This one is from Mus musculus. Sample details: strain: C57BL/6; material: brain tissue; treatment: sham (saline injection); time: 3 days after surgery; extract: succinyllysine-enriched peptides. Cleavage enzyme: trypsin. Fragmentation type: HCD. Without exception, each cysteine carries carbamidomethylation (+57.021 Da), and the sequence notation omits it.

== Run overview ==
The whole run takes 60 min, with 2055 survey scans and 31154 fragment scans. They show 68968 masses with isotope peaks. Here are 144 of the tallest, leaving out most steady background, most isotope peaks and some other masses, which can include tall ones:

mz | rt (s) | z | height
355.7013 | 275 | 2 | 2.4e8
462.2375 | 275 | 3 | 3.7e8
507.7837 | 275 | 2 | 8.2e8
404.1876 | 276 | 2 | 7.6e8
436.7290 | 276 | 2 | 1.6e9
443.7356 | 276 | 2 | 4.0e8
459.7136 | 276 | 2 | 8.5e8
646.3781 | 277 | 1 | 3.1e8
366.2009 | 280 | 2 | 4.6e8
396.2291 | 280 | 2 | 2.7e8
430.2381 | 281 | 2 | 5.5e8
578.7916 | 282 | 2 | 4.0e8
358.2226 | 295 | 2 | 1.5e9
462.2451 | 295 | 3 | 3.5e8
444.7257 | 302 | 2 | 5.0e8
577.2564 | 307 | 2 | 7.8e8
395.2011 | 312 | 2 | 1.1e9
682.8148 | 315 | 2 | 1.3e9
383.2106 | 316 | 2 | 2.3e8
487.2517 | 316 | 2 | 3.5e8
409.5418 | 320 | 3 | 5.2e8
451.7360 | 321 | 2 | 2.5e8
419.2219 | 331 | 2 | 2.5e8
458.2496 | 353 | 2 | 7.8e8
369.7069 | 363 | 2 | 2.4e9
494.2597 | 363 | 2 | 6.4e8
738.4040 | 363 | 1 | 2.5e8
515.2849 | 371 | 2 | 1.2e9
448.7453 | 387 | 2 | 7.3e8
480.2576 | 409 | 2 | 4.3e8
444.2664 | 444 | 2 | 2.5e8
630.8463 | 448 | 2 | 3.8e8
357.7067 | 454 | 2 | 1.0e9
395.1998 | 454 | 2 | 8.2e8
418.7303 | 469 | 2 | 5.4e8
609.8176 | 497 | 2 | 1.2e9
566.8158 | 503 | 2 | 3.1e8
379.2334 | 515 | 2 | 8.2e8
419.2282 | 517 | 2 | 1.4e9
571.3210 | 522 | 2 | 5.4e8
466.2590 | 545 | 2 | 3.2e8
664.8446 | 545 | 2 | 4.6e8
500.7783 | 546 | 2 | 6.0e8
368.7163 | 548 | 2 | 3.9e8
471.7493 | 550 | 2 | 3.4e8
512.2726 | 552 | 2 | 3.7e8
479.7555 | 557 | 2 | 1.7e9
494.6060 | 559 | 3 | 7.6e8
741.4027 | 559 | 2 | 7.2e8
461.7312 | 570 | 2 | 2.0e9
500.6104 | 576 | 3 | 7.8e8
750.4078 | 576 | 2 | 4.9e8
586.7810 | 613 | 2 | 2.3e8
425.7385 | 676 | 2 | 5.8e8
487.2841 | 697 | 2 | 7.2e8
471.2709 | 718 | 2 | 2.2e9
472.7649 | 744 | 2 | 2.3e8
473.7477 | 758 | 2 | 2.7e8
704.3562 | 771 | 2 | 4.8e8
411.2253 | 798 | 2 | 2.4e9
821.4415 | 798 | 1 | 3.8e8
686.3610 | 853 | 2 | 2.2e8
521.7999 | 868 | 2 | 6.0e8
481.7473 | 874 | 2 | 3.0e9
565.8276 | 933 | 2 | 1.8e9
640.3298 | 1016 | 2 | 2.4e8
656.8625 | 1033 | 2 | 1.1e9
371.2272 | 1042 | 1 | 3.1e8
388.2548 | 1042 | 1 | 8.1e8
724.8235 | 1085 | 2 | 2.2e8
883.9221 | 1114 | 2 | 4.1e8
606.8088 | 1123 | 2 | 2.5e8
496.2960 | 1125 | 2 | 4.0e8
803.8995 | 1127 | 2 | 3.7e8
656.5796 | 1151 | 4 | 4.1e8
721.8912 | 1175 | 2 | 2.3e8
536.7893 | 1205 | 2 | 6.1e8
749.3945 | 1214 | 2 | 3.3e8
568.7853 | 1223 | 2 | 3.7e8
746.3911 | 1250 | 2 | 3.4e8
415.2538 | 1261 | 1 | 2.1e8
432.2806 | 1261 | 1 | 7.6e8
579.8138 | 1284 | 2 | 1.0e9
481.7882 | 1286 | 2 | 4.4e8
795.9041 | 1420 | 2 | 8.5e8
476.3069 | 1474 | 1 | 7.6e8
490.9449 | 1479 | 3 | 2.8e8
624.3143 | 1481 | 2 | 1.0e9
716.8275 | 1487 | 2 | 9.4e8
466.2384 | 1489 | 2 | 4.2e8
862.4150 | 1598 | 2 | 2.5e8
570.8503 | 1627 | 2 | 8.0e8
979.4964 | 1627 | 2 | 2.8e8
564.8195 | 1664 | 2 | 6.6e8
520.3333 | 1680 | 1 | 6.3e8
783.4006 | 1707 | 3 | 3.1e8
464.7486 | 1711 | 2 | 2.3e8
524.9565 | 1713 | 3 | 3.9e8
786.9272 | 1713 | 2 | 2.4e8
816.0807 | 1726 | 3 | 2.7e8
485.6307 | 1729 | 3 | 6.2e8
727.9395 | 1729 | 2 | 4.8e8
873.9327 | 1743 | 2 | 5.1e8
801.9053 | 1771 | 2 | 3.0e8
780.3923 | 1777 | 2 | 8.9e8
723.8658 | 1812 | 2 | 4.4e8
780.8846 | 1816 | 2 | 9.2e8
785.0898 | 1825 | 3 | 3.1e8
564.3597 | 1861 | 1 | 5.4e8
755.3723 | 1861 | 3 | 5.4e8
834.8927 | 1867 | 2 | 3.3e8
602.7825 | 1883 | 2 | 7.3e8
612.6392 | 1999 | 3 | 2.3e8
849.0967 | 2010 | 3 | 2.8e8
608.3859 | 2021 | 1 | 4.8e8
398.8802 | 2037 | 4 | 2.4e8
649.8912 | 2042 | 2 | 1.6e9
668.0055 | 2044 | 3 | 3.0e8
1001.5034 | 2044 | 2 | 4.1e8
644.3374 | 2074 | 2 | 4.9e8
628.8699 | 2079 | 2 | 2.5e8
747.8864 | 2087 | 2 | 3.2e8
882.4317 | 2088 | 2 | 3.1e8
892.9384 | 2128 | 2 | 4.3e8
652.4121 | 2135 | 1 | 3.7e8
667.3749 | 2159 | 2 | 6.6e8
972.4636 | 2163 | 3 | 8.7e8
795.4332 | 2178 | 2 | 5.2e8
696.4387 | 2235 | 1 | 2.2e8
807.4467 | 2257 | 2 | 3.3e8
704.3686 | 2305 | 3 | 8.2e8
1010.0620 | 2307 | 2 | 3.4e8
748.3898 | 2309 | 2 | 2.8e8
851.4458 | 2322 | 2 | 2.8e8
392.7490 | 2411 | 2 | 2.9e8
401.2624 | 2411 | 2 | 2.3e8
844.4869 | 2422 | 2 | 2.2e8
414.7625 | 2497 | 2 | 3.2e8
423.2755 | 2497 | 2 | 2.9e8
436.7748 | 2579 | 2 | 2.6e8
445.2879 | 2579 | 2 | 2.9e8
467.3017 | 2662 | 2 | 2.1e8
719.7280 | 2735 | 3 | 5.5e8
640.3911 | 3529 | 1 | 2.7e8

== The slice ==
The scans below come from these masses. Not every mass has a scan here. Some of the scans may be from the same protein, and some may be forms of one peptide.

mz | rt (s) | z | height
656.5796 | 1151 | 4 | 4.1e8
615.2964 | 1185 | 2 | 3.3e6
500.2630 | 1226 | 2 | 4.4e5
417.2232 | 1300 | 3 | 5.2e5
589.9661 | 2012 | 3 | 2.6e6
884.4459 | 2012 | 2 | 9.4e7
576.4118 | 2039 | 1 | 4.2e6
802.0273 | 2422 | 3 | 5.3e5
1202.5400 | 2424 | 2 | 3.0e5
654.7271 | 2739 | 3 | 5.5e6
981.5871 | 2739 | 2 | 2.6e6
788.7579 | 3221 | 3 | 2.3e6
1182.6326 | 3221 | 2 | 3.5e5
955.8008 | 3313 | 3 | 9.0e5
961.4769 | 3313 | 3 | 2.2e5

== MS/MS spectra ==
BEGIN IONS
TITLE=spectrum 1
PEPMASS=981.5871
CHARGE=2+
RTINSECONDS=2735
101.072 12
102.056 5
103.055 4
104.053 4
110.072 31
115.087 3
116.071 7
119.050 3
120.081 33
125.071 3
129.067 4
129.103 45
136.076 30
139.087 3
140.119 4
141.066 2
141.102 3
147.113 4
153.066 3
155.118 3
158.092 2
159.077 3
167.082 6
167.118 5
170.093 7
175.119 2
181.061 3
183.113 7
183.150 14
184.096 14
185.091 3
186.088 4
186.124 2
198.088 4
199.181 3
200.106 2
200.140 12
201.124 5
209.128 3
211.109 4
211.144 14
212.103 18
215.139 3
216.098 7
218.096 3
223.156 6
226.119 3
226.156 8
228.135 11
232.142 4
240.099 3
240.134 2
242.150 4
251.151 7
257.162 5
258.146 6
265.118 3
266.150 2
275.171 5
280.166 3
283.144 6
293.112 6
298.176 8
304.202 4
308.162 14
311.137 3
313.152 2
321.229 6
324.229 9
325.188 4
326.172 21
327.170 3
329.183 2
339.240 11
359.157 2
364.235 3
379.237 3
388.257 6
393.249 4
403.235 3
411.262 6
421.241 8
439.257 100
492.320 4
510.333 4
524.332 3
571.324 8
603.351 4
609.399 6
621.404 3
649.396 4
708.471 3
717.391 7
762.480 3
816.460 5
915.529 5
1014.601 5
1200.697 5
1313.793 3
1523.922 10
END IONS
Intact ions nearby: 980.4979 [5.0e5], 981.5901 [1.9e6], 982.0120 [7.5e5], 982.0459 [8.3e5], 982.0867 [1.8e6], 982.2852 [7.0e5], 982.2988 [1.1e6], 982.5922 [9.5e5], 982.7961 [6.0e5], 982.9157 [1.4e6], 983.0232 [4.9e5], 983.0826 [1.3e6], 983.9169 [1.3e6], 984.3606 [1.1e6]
Assigned peaks: immonium Q at 101.072; y1-H2O at 129.103; y1 at 147.113; a1 at 201.124; y2-H2O at 257.162; y2-NH3 at 258.146; y2 at 275.171; a2 at 298.176; b2-H2O at 308.162; int. IPL at 324.229; b2 at 326.172; int. SQL at 329.183; y3 at 388.257; a3 at 411.262; b3-H2O at 421.241; b3 at 439.257; int. PLLSV at 510.333; b9^2+ at 524.332; y5 at 603.351; int. PLLSVV at 609.399; a5 at 621.404; b5 at 649.396; y6 at 717.391; b6 at 762.480; y7 at 816.460; y8 at 915.529; y9 at 1014.601; y11 at 1200.697; y12 at 1313.793; y14 at 1523.922
Putative peptide: K(+100.02)PIPLLSVVVVNSQLQK, 99%
Source protein: Acyl-coenzyme A thioesterase THEM4 (Them4, Q3UUI3)

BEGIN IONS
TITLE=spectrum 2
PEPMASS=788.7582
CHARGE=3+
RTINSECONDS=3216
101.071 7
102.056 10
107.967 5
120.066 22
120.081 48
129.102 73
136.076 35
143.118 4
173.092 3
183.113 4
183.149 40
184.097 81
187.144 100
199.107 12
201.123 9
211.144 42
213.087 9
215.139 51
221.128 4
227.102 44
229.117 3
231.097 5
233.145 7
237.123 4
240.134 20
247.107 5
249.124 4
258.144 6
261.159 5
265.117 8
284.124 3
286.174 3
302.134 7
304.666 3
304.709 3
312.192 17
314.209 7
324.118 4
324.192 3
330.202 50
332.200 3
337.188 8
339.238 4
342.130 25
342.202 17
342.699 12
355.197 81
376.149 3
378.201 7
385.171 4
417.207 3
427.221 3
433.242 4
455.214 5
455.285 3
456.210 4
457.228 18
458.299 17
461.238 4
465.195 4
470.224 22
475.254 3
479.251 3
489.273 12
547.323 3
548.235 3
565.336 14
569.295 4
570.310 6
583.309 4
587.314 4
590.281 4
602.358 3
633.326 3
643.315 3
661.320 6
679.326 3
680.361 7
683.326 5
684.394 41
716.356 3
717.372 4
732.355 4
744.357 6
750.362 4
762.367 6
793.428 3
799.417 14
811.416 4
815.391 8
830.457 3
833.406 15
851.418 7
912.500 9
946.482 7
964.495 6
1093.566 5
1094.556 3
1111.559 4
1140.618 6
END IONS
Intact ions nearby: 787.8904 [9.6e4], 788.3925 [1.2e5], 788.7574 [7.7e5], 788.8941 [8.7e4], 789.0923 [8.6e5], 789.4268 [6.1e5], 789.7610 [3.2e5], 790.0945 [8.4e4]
Assigned peaks: y1-H2O at 102.056; y1 at 120.066; immonium F at 120.081; immonium Y at 136.076; int. AT at 173.092; int. PL-CO at 183.149; a2 at 187.144; int. PE-CO at 199.107; int. LD-CO at 201.123; int. PL at 211.144; int. DP at 213.087; b2 at 215.139; int. PE at 227.102; int. LD at 229.117; int. TE at 231.097; y2 at 233.145; int. YT-CO at 237.123; int. EK-H2O at 240.134; int. YT-H2O at 247.107; int. EK at 258.144; int. LF at 261.159; int. YT at 265.117; int. TEA-H2O at 284.124; int. TAL at 286.174; int. TEA at 302.134; y3-H2O at 312.192; int. IK(+100.02)-CO at 314.209; int. DPE-H2O at 324.118; y3 at 330.202; int. PEK-H2O at 337.188; int. KPL at 339.238; int. DPE at 342.130; int. IK(+100.02) at 342.202; y6^2+ at 342.699; int. PEK at 355.197; b3 at 378.201; int. TALF at 433.242; int. LDPE at 455.214; int. IK(+100.02)L at 455.285; int. K(+100.02)LD at 457.228; y4 at 458.299; b4-H2O at 461.238; int. YTEA at 465.195; int. DPEK at 470.224; b4 at 479.251; int. FIK(+100.02) at 489.273; int. PEKPL at 565.336; y5-NH3 at 570.310; b5-H2O at 590.281; int. LFIK(+100.02) at 602.358; b6-H2O at 661.320; b6 at 679.326; y6 at 684.394; b7-H2O at 762.367; y7 at 799.417; b8-H2O at 833.406; b8 at 851.418; y8 at 912.500; b9-H2O at 946.482; b9 at 964.495; b10-H2O at 1093.566; b10 at 1111.559; y9 at 1140.618
Putative peptide: TLYTEATALFIK(+100.02)LDPEKPLT, 99%
Source protein: Acyl-coenzyme A thioesterase THEM4 (Them4, Q3UUI3)

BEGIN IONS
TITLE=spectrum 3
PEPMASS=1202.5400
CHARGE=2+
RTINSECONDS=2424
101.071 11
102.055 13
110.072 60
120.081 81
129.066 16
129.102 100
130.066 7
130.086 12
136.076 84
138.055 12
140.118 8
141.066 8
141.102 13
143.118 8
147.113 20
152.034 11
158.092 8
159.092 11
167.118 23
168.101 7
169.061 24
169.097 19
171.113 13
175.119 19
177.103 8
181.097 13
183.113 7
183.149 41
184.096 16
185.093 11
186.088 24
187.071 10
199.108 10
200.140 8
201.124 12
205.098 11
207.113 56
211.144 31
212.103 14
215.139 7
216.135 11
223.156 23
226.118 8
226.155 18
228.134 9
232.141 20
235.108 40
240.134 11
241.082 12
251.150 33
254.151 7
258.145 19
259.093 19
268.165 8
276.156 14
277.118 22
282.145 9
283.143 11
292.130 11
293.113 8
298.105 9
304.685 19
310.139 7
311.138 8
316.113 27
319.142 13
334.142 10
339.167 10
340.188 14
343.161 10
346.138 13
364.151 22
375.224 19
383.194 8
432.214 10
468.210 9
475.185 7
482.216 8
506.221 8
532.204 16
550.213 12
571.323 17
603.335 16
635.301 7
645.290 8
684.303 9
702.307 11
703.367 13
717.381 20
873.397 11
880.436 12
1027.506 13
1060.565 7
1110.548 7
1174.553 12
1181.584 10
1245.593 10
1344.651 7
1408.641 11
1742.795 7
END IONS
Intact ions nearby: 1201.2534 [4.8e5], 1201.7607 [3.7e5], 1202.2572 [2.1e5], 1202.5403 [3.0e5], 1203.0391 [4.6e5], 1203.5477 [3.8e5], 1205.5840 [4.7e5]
Assigned peaks: immonium E at 102.055; immonium F at 120.081; y1-H2O at 129.102; y1-NH3 at 130.086; immonium Y at 136.076; y1 at 147.113; a2 at 207.113; int. GLG at 228.134; b2 at 235.108; y2-H2O at 258.145; y2 at 276.156; int. EEG-H2O at 298.105; int. EEG at 316.113; int. GFE at 334.142; b3-H2O at 346.138; b3 at 364.151; y3 at 375.224; b4-H2O at 475.185; int. YNK(+100.02) at 506.221; b5-H2O at 532.204; b5 at 550.213; y4 at 603.335; b6-H2O at 645.290; b7-H2O at 702.307; y5 at 717.381; y6 at 880.436; y7 at 1027.506; y8-CH4SO at 1110.548; y8 at 1174.553; y9-CH4SO at 1181.584; y9 at 1245.593; y10-CH4SO at 1344.651; y10 at 1408.641
Putative peptide: SFEEGLGFEYAM(+15.99)FYNK(+100.02)VEK, 99%
Source protein: Acyl-coenzyme A thioesterase THEM4 (Them4, Q3UUI3)

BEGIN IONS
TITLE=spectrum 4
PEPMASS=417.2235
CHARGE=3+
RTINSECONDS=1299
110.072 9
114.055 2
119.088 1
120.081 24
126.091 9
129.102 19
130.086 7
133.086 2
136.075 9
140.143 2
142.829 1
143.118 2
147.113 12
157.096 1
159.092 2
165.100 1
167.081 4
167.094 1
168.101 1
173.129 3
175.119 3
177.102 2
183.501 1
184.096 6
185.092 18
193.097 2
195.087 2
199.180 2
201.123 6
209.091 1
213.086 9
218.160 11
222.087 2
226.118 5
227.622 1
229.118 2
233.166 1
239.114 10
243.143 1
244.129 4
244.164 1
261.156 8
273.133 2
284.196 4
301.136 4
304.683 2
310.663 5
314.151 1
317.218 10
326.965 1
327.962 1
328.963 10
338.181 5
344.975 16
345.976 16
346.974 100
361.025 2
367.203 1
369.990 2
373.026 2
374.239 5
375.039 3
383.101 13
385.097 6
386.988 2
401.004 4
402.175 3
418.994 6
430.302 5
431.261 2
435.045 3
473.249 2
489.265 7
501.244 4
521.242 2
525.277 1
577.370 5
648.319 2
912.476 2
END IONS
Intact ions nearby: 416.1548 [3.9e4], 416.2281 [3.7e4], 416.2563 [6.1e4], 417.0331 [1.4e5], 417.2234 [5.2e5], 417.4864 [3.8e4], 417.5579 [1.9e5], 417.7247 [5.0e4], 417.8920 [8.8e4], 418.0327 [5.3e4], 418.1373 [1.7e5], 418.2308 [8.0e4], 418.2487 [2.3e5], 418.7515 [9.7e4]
Assigned peaks: immonium H at 110.072; immonium F at 120.081; y1-H2O at 129.102; y1-NH3 at 130.086; immonium Y at 136.075; y1 at 147.113; a2 at 173.129; b2 at 201.123; y2-H2O at 243.143; y2-NH3 at 244.129; y2 at 261.156; b3 at 338.181; y3 at 374.239; int. THY at 402.175; a4 at 473.249; y4 at 489.265; b4 at 501.244; y8^2+ at 525.277; b5 at 648.319; y7 at 912.476
Putative peptide: VTHYFIDLNK, 99%
Source protein: Phytanoyl-CoA hydroxylase-interacting protein (Phyhip, Q8K0S0)

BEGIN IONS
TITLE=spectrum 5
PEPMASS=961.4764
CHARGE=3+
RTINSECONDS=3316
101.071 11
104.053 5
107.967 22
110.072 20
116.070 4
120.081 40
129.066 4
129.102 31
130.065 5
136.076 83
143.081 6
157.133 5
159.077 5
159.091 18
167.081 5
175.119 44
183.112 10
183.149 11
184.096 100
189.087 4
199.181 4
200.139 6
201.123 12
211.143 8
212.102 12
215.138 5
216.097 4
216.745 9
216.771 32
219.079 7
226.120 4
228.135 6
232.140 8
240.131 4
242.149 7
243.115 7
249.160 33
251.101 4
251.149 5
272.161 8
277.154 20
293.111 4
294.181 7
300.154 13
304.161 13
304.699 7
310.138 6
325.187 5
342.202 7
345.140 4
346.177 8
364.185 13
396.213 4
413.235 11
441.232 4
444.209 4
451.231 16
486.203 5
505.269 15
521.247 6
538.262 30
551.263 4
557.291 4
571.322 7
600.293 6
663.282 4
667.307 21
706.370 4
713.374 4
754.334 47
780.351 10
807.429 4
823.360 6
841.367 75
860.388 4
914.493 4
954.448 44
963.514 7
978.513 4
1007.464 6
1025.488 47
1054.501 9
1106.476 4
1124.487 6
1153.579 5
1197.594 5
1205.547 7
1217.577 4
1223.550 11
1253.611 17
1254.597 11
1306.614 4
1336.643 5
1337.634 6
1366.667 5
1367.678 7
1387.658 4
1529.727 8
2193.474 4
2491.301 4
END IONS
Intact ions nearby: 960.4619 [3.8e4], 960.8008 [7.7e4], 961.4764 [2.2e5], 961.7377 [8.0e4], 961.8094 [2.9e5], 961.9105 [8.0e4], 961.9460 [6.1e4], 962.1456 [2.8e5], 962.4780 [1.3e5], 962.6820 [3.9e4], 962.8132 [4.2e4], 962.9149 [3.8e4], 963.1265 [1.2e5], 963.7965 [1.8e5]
Assigned peaks: immonium M at 104.053; immonium F at 120.081; immonium Y at 136.076; int. GT at 159.077; y1 at 175.119; int. LS-H2O at 183.112; int. LS at 201.123; y3^2+ at 226.120; a2 at 249.160; int. YS at 251.101; int. ALS at 272.161; b2 at 277.154; int. K(+100.02)A at 300.154; y2 at 304.161; int. LK(+100.02) at 342.202; int. GTDA at 345.140; b3-H2O at 346.177; b3 at 364.185; y3 at 451.231; y4 at 538.262; y5 at 667.307; y6 at 754.334; y7-H2O at 823.360; y7 at 841.367; y8 at 954.448; y9-H2O at 1007.464; y9 at 1025.488; y10 at 1253.611; y11 at 1366.667; y11 13C at 1367.678; y12 at 1529.727
Putative peptide: LYSM(+15.99)EGVGTDAVIYLK(+100.02)ALSSESFER isolated at M+1, 90%
Source protein: [Pyruvate dehydrogenase (acetyl-transferring)] kinase isozyme 3, mitochondrial (Pdk3, Q922H2)

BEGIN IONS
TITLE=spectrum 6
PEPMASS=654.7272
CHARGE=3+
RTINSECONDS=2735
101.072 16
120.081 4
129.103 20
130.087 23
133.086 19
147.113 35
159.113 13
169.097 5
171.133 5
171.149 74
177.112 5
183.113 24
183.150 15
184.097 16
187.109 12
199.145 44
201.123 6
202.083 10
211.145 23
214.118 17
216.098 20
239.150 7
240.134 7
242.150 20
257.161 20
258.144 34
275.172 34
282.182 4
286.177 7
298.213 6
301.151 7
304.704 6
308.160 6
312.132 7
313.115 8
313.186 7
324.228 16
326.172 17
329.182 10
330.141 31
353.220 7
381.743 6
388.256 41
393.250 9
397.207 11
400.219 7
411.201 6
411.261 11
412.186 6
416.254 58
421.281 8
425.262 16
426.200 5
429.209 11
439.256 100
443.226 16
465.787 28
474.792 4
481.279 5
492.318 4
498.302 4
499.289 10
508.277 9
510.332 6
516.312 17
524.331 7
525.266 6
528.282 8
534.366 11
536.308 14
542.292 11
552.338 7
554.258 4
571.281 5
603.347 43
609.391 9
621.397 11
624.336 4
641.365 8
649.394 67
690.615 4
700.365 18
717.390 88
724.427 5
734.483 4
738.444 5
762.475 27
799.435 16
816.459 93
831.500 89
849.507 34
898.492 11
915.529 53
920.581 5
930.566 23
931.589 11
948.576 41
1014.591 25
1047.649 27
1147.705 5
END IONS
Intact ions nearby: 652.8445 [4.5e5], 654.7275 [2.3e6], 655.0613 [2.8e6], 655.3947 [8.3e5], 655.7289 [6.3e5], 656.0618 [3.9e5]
Same neutral mass as scan 1, at another charge and at about the same time. The peaks in common include scan 1's y1, y2, y3, y5, y6, y7, y8 and y9.
Assigned peaks: immonium Q at 101.072; y1-H2O at 129.103; y1-NH3 at 130.087; y1 at 147.113; int. SV-CO at 159.113; int. SV-H2O at 169.097; int. VV-CO at 171.149; int. PI-CO at 183.150; int. SV at 187.109; int. VV at 199.145; a1 at 201.123; int. NS at 202.083; int. PI at 211.145; int. VN at 214.118; int. SQ at 216.098; int. QL at 242.150; y2-H2O at 257.161; y2-NH3 at 258.144; y2 at 275.172; int. SVV at 286.177; int. VVV at 298.213; int. VNS at 301.151; b2-H2O at 308.160; int. NSQ-H2O at 312.132; int. VVN at 313.186; int. IPL at 324.228; b2 at 326.172; int. SQL at 329.182; int. NSQ at 330.141; b6^2+ at 381.743; y3 at 388.256; y7-NH3^2+ at 400.219; a3 at 411.261; b7-H2O^2+ at 416.254; int. PIPL at 421.281; b7^2+ at 425.262; int. VNSQ at 429.209; b3 at 439.256; int. NSQL at 443.226; b8-H2O^2+ at 465.787; b8^2+ at 474.792; y4-H2O at 498.302; y4-NH3 at 499.289; int. PLLSV at 510.332; y4 at 516.312; b9^2+ at 524.331; int. PIPLL at 534.366; b4 at 536.308; y5 at 603.347; a5 at 621.397; b5 at 649.394; y6-NH3 at 700.365; y6 at 717.390; a6 at 734.483; b6 at 762.475; y7-NH3 at 799.435; y7 at 816.459; b7-H2O at 831.500; b7 at 849.507; y8-NH3 at 898.492; y8 at 915.529; a8 at 920.581; b8-H2O at 930.566; b8 at 948.576; y9 at 1014.591; b9 at 1047.649
Putative peptide: K(+100.02)PIPLLSVVVVNSQLQK, 95%
Source protein: Acyl-coenzyme A thioesterase THEM4 (Them4, Q3UUI3)

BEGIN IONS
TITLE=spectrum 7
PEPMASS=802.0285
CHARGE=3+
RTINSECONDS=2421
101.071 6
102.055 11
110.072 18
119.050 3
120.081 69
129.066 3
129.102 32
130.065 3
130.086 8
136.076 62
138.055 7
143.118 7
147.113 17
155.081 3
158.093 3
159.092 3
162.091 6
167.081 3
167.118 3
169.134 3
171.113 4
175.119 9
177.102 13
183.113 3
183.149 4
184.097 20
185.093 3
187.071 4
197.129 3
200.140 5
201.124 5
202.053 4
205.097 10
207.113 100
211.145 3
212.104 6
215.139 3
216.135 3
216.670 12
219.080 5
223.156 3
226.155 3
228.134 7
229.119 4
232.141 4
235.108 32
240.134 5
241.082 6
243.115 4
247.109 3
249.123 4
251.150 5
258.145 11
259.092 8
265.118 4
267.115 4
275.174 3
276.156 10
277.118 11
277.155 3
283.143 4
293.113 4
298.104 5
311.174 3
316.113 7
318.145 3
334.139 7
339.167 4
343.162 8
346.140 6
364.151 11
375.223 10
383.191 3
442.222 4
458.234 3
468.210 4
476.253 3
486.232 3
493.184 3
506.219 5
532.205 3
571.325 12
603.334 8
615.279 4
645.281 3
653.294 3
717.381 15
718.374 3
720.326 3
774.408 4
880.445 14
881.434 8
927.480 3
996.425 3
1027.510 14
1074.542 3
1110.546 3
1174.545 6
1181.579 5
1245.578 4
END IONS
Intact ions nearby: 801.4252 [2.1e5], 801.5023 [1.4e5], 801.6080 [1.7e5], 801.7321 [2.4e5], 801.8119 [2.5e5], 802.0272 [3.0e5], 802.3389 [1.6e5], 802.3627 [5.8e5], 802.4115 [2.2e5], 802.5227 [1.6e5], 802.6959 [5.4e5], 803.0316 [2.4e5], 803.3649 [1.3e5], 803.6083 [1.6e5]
Same neutral mass as scan 3, at another charge and at about the same time. Recurring here: scan 3's y2, y3, y4, y5, y6, y7, y8 and y9.
Assigned peaks: immonium E at 102.055; immonium F at 120.081; y1-H2O at 129.102; y1-NH3 at 130.086; immonium Y at 136.076; int. GL-CO at 143.118; y1 at 147.113; int. GL at 171.113; int. GF-CO at 177.102; int. EG at 187.071; int. VE-CO at 201.124; int. GF at 205.097; a2 at 207.113; int. AM(+15.99) at 219.080; int. GLG at 228.134; int. VE at 229.119; b2 at 235.108; int. EE-H2O at 241.082; int. FE-CO at 249.123; y2-H2O at 258.145; int. EE at 259.092; int. EY-CO at 265.118; y2 at 276.156; int. FE at 277.118; int. EY at 293.113; int. EEG-H2O at 298.104; int. EEG at 316.113; int. GFE at 334.139; int. NK(+100.02) at 343.162; b3-H2O at 346.140; b3 at 364.151; y3 at 375.223; b5-H2O at 532.205; y4 at 603.334; b6-H2O at 645.281; int. FYNK(+100.02) at 653.294; y5 at 717.381; b7 at 720.326; y6 at 880.445; b9 at 996.425; y7 at 1027.510; y8-CH4SO at 1110.546; y8 at 1174.545; y9-CH4SO at 1181.579; y9 at 1245.578
Putative peptide: SFEEGLGFEYAM(+15.99)FYNK(+100.02)VEK, 99%
Source protein: Acyl-coenzyme A thioesterase THEM4 (Them4, Q3UUI3)

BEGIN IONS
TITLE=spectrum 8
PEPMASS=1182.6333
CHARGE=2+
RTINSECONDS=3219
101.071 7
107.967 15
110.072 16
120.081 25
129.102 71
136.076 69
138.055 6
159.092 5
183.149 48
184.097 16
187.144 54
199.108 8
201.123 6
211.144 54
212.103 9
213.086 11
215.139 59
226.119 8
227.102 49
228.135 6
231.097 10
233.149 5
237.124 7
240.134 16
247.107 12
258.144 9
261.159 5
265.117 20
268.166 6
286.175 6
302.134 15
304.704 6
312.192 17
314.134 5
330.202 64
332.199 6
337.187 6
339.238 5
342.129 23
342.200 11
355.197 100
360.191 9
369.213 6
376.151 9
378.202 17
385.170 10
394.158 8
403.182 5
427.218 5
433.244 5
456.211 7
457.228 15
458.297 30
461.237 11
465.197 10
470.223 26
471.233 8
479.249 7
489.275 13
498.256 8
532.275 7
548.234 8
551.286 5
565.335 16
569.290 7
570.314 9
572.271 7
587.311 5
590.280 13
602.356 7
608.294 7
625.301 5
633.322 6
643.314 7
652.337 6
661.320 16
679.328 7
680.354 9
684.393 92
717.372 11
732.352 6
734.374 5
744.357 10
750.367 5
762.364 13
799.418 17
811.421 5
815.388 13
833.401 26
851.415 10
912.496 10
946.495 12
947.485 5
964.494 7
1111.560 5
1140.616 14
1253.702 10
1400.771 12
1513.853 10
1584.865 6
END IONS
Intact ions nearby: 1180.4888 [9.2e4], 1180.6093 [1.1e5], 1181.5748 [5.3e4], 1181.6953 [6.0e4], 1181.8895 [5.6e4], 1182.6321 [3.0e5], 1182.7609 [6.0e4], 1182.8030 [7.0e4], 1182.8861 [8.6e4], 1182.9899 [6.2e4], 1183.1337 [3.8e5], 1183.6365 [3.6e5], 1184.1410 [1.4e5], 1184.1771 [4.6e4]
Same neutral mass as scan 2, in a different charge state and at about the same time. Shared peaks include that scan's b10, y2, y3, y4, y6, y7, y8 and y9.
Assigned peaks: immonium F at 120.081; immonium Y at 136.076; int. PL-CO at 183.149; a2 at 187.144; int. PE-CO at 199.108; int. PL at 211.144; int. DP at 213.086; b2 at 215.139; int. PE at 227.102; int. TE at 231.097; y2 at 233.149; int. YT-CO at 237.124; int. EK-H2O at 240.134; int. YT-H2O at 247.107; int. EK at 258.144; int. LF at 261.159; int. YT at 265.117; int. TAL-H2O at 268.166; int. TAL at 286.175; int. TEA at 302.134; y3-H2O at 312.192; y3 at 330.202; int. ALF at 332.199; int. PEK-H2O at 337.187; int. KPL at 339.238; int. DPE at 342.129; int. IK(+100.02) at 342.200; int. PEK at 355.197; b3-H2O at 360.191; int. YTE-H2O at 376.151; b3 at 378.202; int. YTE at 394.158; int. TEAT at 403.182; int. TALF at 433.244; int. K(+100.02)LD at 457.228; y4 at 458.297; b4-H2O at 461.237; int. YTEA at 465.197; int. DPEK at 470.223; b4 at 479.249; int. PEKPL at 565.335; y5-NH3 at 570.314; b5-H2O at 590.280; int. LFIK(+100.02) at 602.356; b5 at 608.294; b6-H2O at 661.320; b6 at 679.328; y6 at 684.393; b7-H2O at 762.364; y7 at 799.418; b8-H2O at 833.401; b8 at 851.415; y8 at 912.496; b9-H2O at 946.495; b9 at 964.494; b10 at 1111.560; y9 at 1140.616; y10 at 1253.702; y11 at 1400.771; y12 at 1513.853
Putative peptide: TLYTEATALFIK(+100.02)LDPEKPLT, 99%
Source protein: Acyl-coenzyme A thioesterase THEM4 (Them4, Q3UUI3)

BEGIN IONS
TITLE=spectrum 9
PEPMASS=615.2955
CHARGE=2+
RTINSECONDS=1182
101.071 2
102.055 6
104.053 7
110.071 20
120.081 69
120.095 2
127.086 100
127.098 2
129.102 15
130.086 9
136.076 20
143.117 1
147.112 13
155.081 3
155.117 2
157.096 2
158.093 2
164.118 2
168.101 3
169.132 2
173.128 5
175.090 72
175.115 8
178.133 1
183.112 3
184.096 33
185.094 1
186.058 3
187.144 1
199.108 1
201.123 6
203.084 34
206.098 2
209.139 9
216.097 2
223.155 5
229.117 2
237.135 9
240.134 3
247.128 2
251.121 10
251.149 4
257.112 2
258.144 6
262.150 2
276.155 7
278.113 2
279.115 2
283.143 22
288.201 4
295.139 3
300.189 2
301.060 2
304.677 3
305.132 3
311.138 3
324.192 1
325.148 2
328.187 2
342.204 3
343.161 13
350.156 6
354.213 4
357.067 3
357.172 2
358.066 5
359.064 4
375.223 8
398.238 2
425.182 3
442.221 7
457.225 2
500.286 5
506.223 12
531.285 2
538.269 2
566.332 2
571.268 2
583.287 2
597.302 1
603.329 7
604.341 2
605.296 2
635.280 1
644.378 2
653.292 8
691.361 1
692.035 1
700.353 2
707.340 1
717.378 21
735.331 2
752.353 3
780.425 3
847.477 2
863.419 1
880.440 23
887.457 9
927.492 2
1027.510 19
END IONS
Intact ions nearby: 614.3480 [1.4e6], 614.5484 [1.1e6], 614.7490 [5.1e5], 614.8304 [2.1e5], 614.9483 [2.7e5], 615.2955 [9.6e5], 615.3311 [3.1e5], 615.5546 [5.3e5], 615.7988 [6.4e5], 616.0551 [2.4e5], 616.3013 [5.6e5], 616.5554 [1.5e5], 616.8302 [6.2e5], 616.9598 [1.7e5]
Compared with scan 7, this peptide measures about 1174.49 Da lighter. The peaks in common include that scan's y1, y2, y3, y4, y5, y6 and y7.
Assigned peaks: immonium E at 102.055; immonium M at 104.053; immonium F at 120.081; y1-H2O at 129.102; y1-NH3 at 130.086; immonium Y at 136.076; y1 at 147.112; a2 at 175.090; int. VE-CO at 201.123; b2 at 203.084; int. VE at 229.117; int. MF-CO at 251.121; y2-H2O at 258.144; y2 at 276.155; int. YN at 278.113; int. MF at 279.115; int. FY-CO at 283.143; int. K(+100.02)V-CO at 300.189; int. FY at 311.138; int. K(+100.02)V at 328.187; int. NK(+100.02) at 343.161; b3 at 350.156; y3 at 375.223; int. FYN at 425.182; int. YNK(+100.02) at 506.223; y8-NH3^2+ at 571.268; y4 at 603.329; int. YNK(+100.02)V at 605.296; int. FYNK(+100.02) at 653.292; y5-NH3 at 700.353; y5 at 717.378; y6-NH3 at 863.419; y6 at 880.440; y7 at 1027.510
Putative peptide: AMFYNK(+100.02)VEK, 90%
Source protein: Acyl-coenzyme A thioesterase THEM4 (Them4, Q3UUI3)

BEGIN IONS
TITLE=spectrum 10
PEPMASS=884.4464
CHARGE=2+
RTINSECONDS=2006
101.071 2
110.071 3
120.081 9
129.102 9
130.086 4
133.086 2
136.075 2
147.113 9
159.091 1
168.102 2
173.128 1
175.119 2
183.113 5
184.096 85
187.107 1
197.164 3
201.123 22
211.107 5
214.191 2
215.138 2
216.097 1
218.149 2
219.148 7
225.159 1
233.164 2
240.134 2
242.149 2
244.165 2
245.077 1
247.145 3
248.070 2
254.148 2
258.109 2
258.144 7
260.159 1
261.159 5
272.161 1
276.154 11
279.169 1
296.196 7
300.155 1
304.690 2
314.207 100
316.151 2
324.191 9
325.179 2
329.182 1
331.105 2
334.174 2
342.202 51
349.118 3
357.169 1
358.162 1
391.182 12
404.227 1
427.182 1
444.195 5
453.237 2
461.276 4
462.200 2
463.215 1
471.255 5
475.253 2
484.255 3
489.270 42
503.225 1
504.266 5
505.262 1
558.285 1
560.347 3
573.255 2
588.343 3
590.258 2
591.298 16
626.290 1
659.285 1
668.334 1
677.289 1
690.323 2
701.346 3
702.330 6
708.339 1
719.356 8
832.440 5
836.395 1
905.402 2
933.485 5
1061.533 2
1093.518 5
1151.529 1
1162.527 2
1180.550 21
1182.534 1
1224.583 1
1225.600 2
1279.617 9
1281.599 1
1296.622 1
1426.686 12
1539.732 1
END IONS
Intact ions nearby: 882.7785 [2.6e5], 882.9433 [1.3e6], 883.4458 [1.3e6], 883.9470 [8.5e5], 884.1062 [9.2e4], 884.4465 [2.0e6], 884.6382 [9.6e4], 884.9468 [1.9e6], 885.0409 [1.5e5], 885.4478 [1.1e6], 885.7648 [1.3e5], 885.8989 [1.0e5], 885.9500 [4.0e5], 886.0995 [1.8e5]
Assigned peaks: immonium Q at 101.071; immonium F at 120.081; y1-H2O at 129.102; y1-NH3 at 130.086; y1 at 147.113; int. VS at 187.107; a1 at 201.123; int. TI at 215.138; int. QS at 216.097; int. FV-CO at 219.148; int. LF-CO at 233.164; int. IQ at 242.149; int. DE at 245.077; int. FV at 247.145; int. SC at 248.070; y2-H2O at 258.144; int. LF at 261.159; y2 at 276.154; a2 at 314.207; int. SID at 316.151; b2-H2O at 324.191; int. IQS at 329.182; int. SCT-H2O at 331.105; int. FVS at 334.174; b2 at 342.202; int. SCT at 349.118; int. IDE at 358.162; y3 at 391.182; a3 at 461.276; int. SCTI at 462.200; b3-H2O at 471.255; b3 at 489.270; int. CTIQ at 503.225; y4 at 504.266; a4 at 560.347; b4 at 588.343; y5 at 591.298; y6-H2O at 701.346; y6-NH3 at 702.330; y6 at 719.356; y7 at 832.440; y8 at 933.485; y9 at 1093.518; y10 at 1180.550; y11 at 1279.617; y12 at 1426.686
Putative peptide: K(+100.02)LFVSCTIQSIDEK, 99%
Source protein: Acyl-coenzyme A thioesterase THEM4 (Them4, Q3UUI3)

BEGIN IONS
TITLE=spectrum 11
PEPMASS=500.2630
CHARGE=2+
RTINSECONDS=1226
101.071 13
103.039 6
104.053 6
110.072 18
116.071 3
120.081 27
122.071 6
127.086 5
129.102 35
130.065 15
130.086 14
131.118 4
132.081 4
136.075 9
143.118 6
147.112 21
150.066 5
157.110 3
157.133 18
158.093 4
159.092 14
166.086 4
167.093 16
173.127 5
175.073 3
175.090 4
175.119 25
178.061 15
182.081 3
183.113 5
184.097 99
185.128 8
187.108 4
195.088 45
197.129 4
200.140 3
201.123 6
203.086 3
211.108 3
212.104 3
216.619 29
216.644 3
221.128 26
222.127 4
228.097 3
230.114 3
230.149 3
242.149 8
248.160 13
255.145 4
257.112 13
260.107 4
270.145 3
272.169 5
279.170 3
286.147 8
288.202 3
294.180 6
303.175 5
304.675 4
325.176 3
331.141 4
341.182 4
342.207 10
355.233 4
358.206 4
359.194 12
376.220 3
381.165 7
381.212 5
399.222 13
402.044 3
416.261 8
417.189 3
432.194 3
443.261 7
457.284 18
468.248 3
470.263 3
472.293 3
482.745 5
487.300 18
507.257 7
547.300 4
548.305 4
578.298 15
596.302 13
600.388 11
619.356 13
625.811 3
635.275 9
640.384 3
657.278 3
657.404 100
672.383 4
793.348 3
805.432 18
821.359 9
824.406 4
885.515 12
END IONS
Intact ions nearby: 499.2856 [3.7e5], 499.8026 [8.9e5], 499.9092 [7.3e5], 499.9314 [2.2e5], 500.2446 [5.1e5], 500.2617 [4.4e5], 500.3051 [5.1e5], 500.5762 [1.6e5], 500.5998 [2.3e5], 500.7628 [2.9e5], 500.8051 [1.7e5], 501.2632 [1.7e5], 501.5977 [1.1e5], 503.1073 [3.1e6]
Assigned peaks: immonium H at 110.072; immonium F at 120.081; y1-H2O at 157.110; y1-NH3 at 158.093; immonium W at 159.092; a2 at 167.093; y1 at 175.119; b2 at 195.088; y2-NH3 at 255.145; y2 at 272.169; b3 at 381.165; y4 at 472.293; y5 at 619.356; y6 at 805.432
Putative peptide: GHWFLSPR, 65%
Source protein: Phytanoyl-CoA hydroxylase-interacting protein (Phyhip, Q8K0S0) (or a close relative), if the peptide is right

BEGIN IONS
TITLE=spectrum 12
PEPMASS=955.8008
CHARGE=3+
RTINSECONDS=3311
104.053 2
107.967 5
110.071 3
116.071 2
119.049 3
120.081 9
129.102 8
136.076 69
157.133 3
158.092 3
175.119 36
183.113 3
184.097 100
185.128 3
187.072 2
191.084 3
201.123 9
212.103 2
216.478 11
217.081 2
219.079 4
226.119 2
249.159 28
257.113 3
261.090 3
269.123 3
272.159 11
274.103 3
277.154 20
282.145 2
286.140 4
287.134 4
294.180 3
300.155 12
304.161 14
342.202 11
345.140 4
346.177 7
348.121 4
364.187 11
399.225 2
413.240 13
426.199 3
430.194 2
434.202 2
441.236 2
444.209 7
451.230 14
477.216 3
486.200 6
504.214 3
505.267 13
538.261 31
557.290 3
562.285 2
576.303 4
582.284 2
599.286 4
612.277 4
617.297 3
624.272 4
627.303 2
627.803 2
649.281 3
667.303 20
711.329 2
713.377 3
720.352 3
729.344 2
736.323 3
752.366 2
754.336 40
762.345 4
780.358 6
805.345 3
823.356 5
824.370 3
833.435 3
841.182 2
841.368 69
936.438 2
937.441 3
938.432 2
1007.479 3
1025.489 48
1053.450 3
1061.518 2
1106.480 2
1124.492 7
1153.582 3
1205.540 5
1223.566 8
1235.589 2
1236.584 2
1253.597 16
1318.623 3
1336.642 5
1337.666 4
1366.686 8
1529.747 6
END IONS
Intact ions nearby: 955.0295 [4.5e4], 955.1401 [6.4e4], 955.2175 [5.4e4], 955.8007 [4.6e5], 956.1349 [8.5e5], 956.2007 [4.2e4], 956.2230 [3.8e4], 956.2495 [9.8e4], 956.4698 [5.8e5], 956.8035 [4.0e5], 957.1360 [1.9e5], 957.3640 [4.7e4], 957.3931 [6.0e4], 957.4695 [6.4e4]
Assigned peaks: immonium M at 104.053; immonium F at 120.081; immonium Y at 136.076; int. AL-CO at 157.133; y1-NH3 at 158.092; y1 at 175.119; int. LS-H2O at 183.113; int. AL at 185.128; int. EG at 187.072; int. SM-CO at 191.084; int. LS at 201.123; int. TD at 217.081; int. SM at 219.079; y3^2+ at 226.119; a2 at 249.159; int. ME at 261.090; int. ALS at 272.159; int. GTD at 274.103; b2 at 277.154; int. EGV at 286.140; y2-NH3 at 287.134; int. K(+100.02)A at 300.155; y2 at 304.161; int. LK(+100.02) at 342.202; int. GTDA at 345.140; b3-H2O at 346.177; int. SME at 348.121; b3 at 364.187; int. DAVI at 399.225; int. LK(+100.02)A at 413.240; y3-NH3 at 434.202; y3 at 451.230; b4-H2O at 477.216; int. YLK(+100.02) at 505.267; y4 at 538.261; int. YLK(+100.02)A at 576.303; b5 at 624.272; y10^2+ at 627.303; y10^2+ 13C at 627.803; y5 at 667.303; y6-H2O at 736.323; a7 at 752.366; y6 at 754.336; b7-H2O at 762.345; b7 at 780.358; y7-H2O at 823.356; y7 at 841.368; y8-H2O at 936.438; y8-H2O 13C at 937.441; b9 at 938.432; y9-H2O at 1007.479; y9 at 1025.489; b10 at 1053.450; b11-H2O at 1106.480; b11 at 1124.492; b12-H2O at 1205.540; b12 at 1223.566; y10-H2O at 1235.589; y10-NH3 at 1236.584; y10 at 1253.597; b13-H2O at 1318.623; b13 at 1336.642; y11 at 1366.686; y12 at 1529.747
Putative peptide: LYSMEGVGTDAVIYLK(+100.02)ALSSESFER, 99%
Source protein: [Pyruvate dehydrogenase (acetyl-transferring)] kinase isozyme 3, mitochondrial (Pdk3, Q922H2)

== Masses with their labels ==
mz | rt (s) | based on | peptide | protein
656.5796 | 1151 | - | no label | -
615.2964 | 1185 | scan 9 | AMFYNK(+100.02)VEK | Them4
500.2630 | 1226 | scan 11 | GHWFLSPR (uncertain) | Phyhip (or a close relative), if the peptide is right
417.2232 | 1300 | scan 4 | VTHYFIDLNK | Phyhip
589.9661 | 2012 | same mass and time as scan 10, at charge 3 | K(+100.02)LFVSCTIQSIDEK | Them4
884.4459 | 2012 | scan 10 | K(+100.02)LFVSCTIQSIDEK | Them4
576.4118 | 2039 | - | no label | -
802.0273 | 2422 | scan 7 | SFEEGLGFEYAM(+15.99)FYNK(+100.02)VEK | Them4
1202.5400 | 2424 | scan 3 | SFEEGLGFEYAM(+15.99)FYNK(+100.02)VEK | Them4
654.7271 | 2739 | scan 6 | K(+100.02)PIPLLSVVVVNSQLQK | Them4
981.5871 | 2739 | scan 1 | K(+100.02)PIPLLSVVVVNSQLQK | Them4
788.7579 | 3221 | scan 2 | TLYTEATALFIK(+100.02)LDPEKPLT | Them4
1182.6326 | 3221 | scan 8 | TLYTEATALFIK(+100.02)LDPEKPLT | Them4
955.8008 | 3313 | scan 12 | LYSMEGVGTDAVIYLK(+100.02)ALSSESFER | Pdk3
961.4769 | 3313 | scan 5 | LYSM(+15.99)EGVGTDAVIYLK(+100.02)ALSSESFER isolated at M+1 | Pdk3

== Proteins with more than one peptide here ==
- Scans 1, 2, 3, 6, 7, 8, 9 and 10: 5 peptides of Acyl-coenzyme A thioesterase THEM4 (Them4, Q3UUI3). These scans cover residues 105-123, 176-192 and 197-230 of its 230 residues.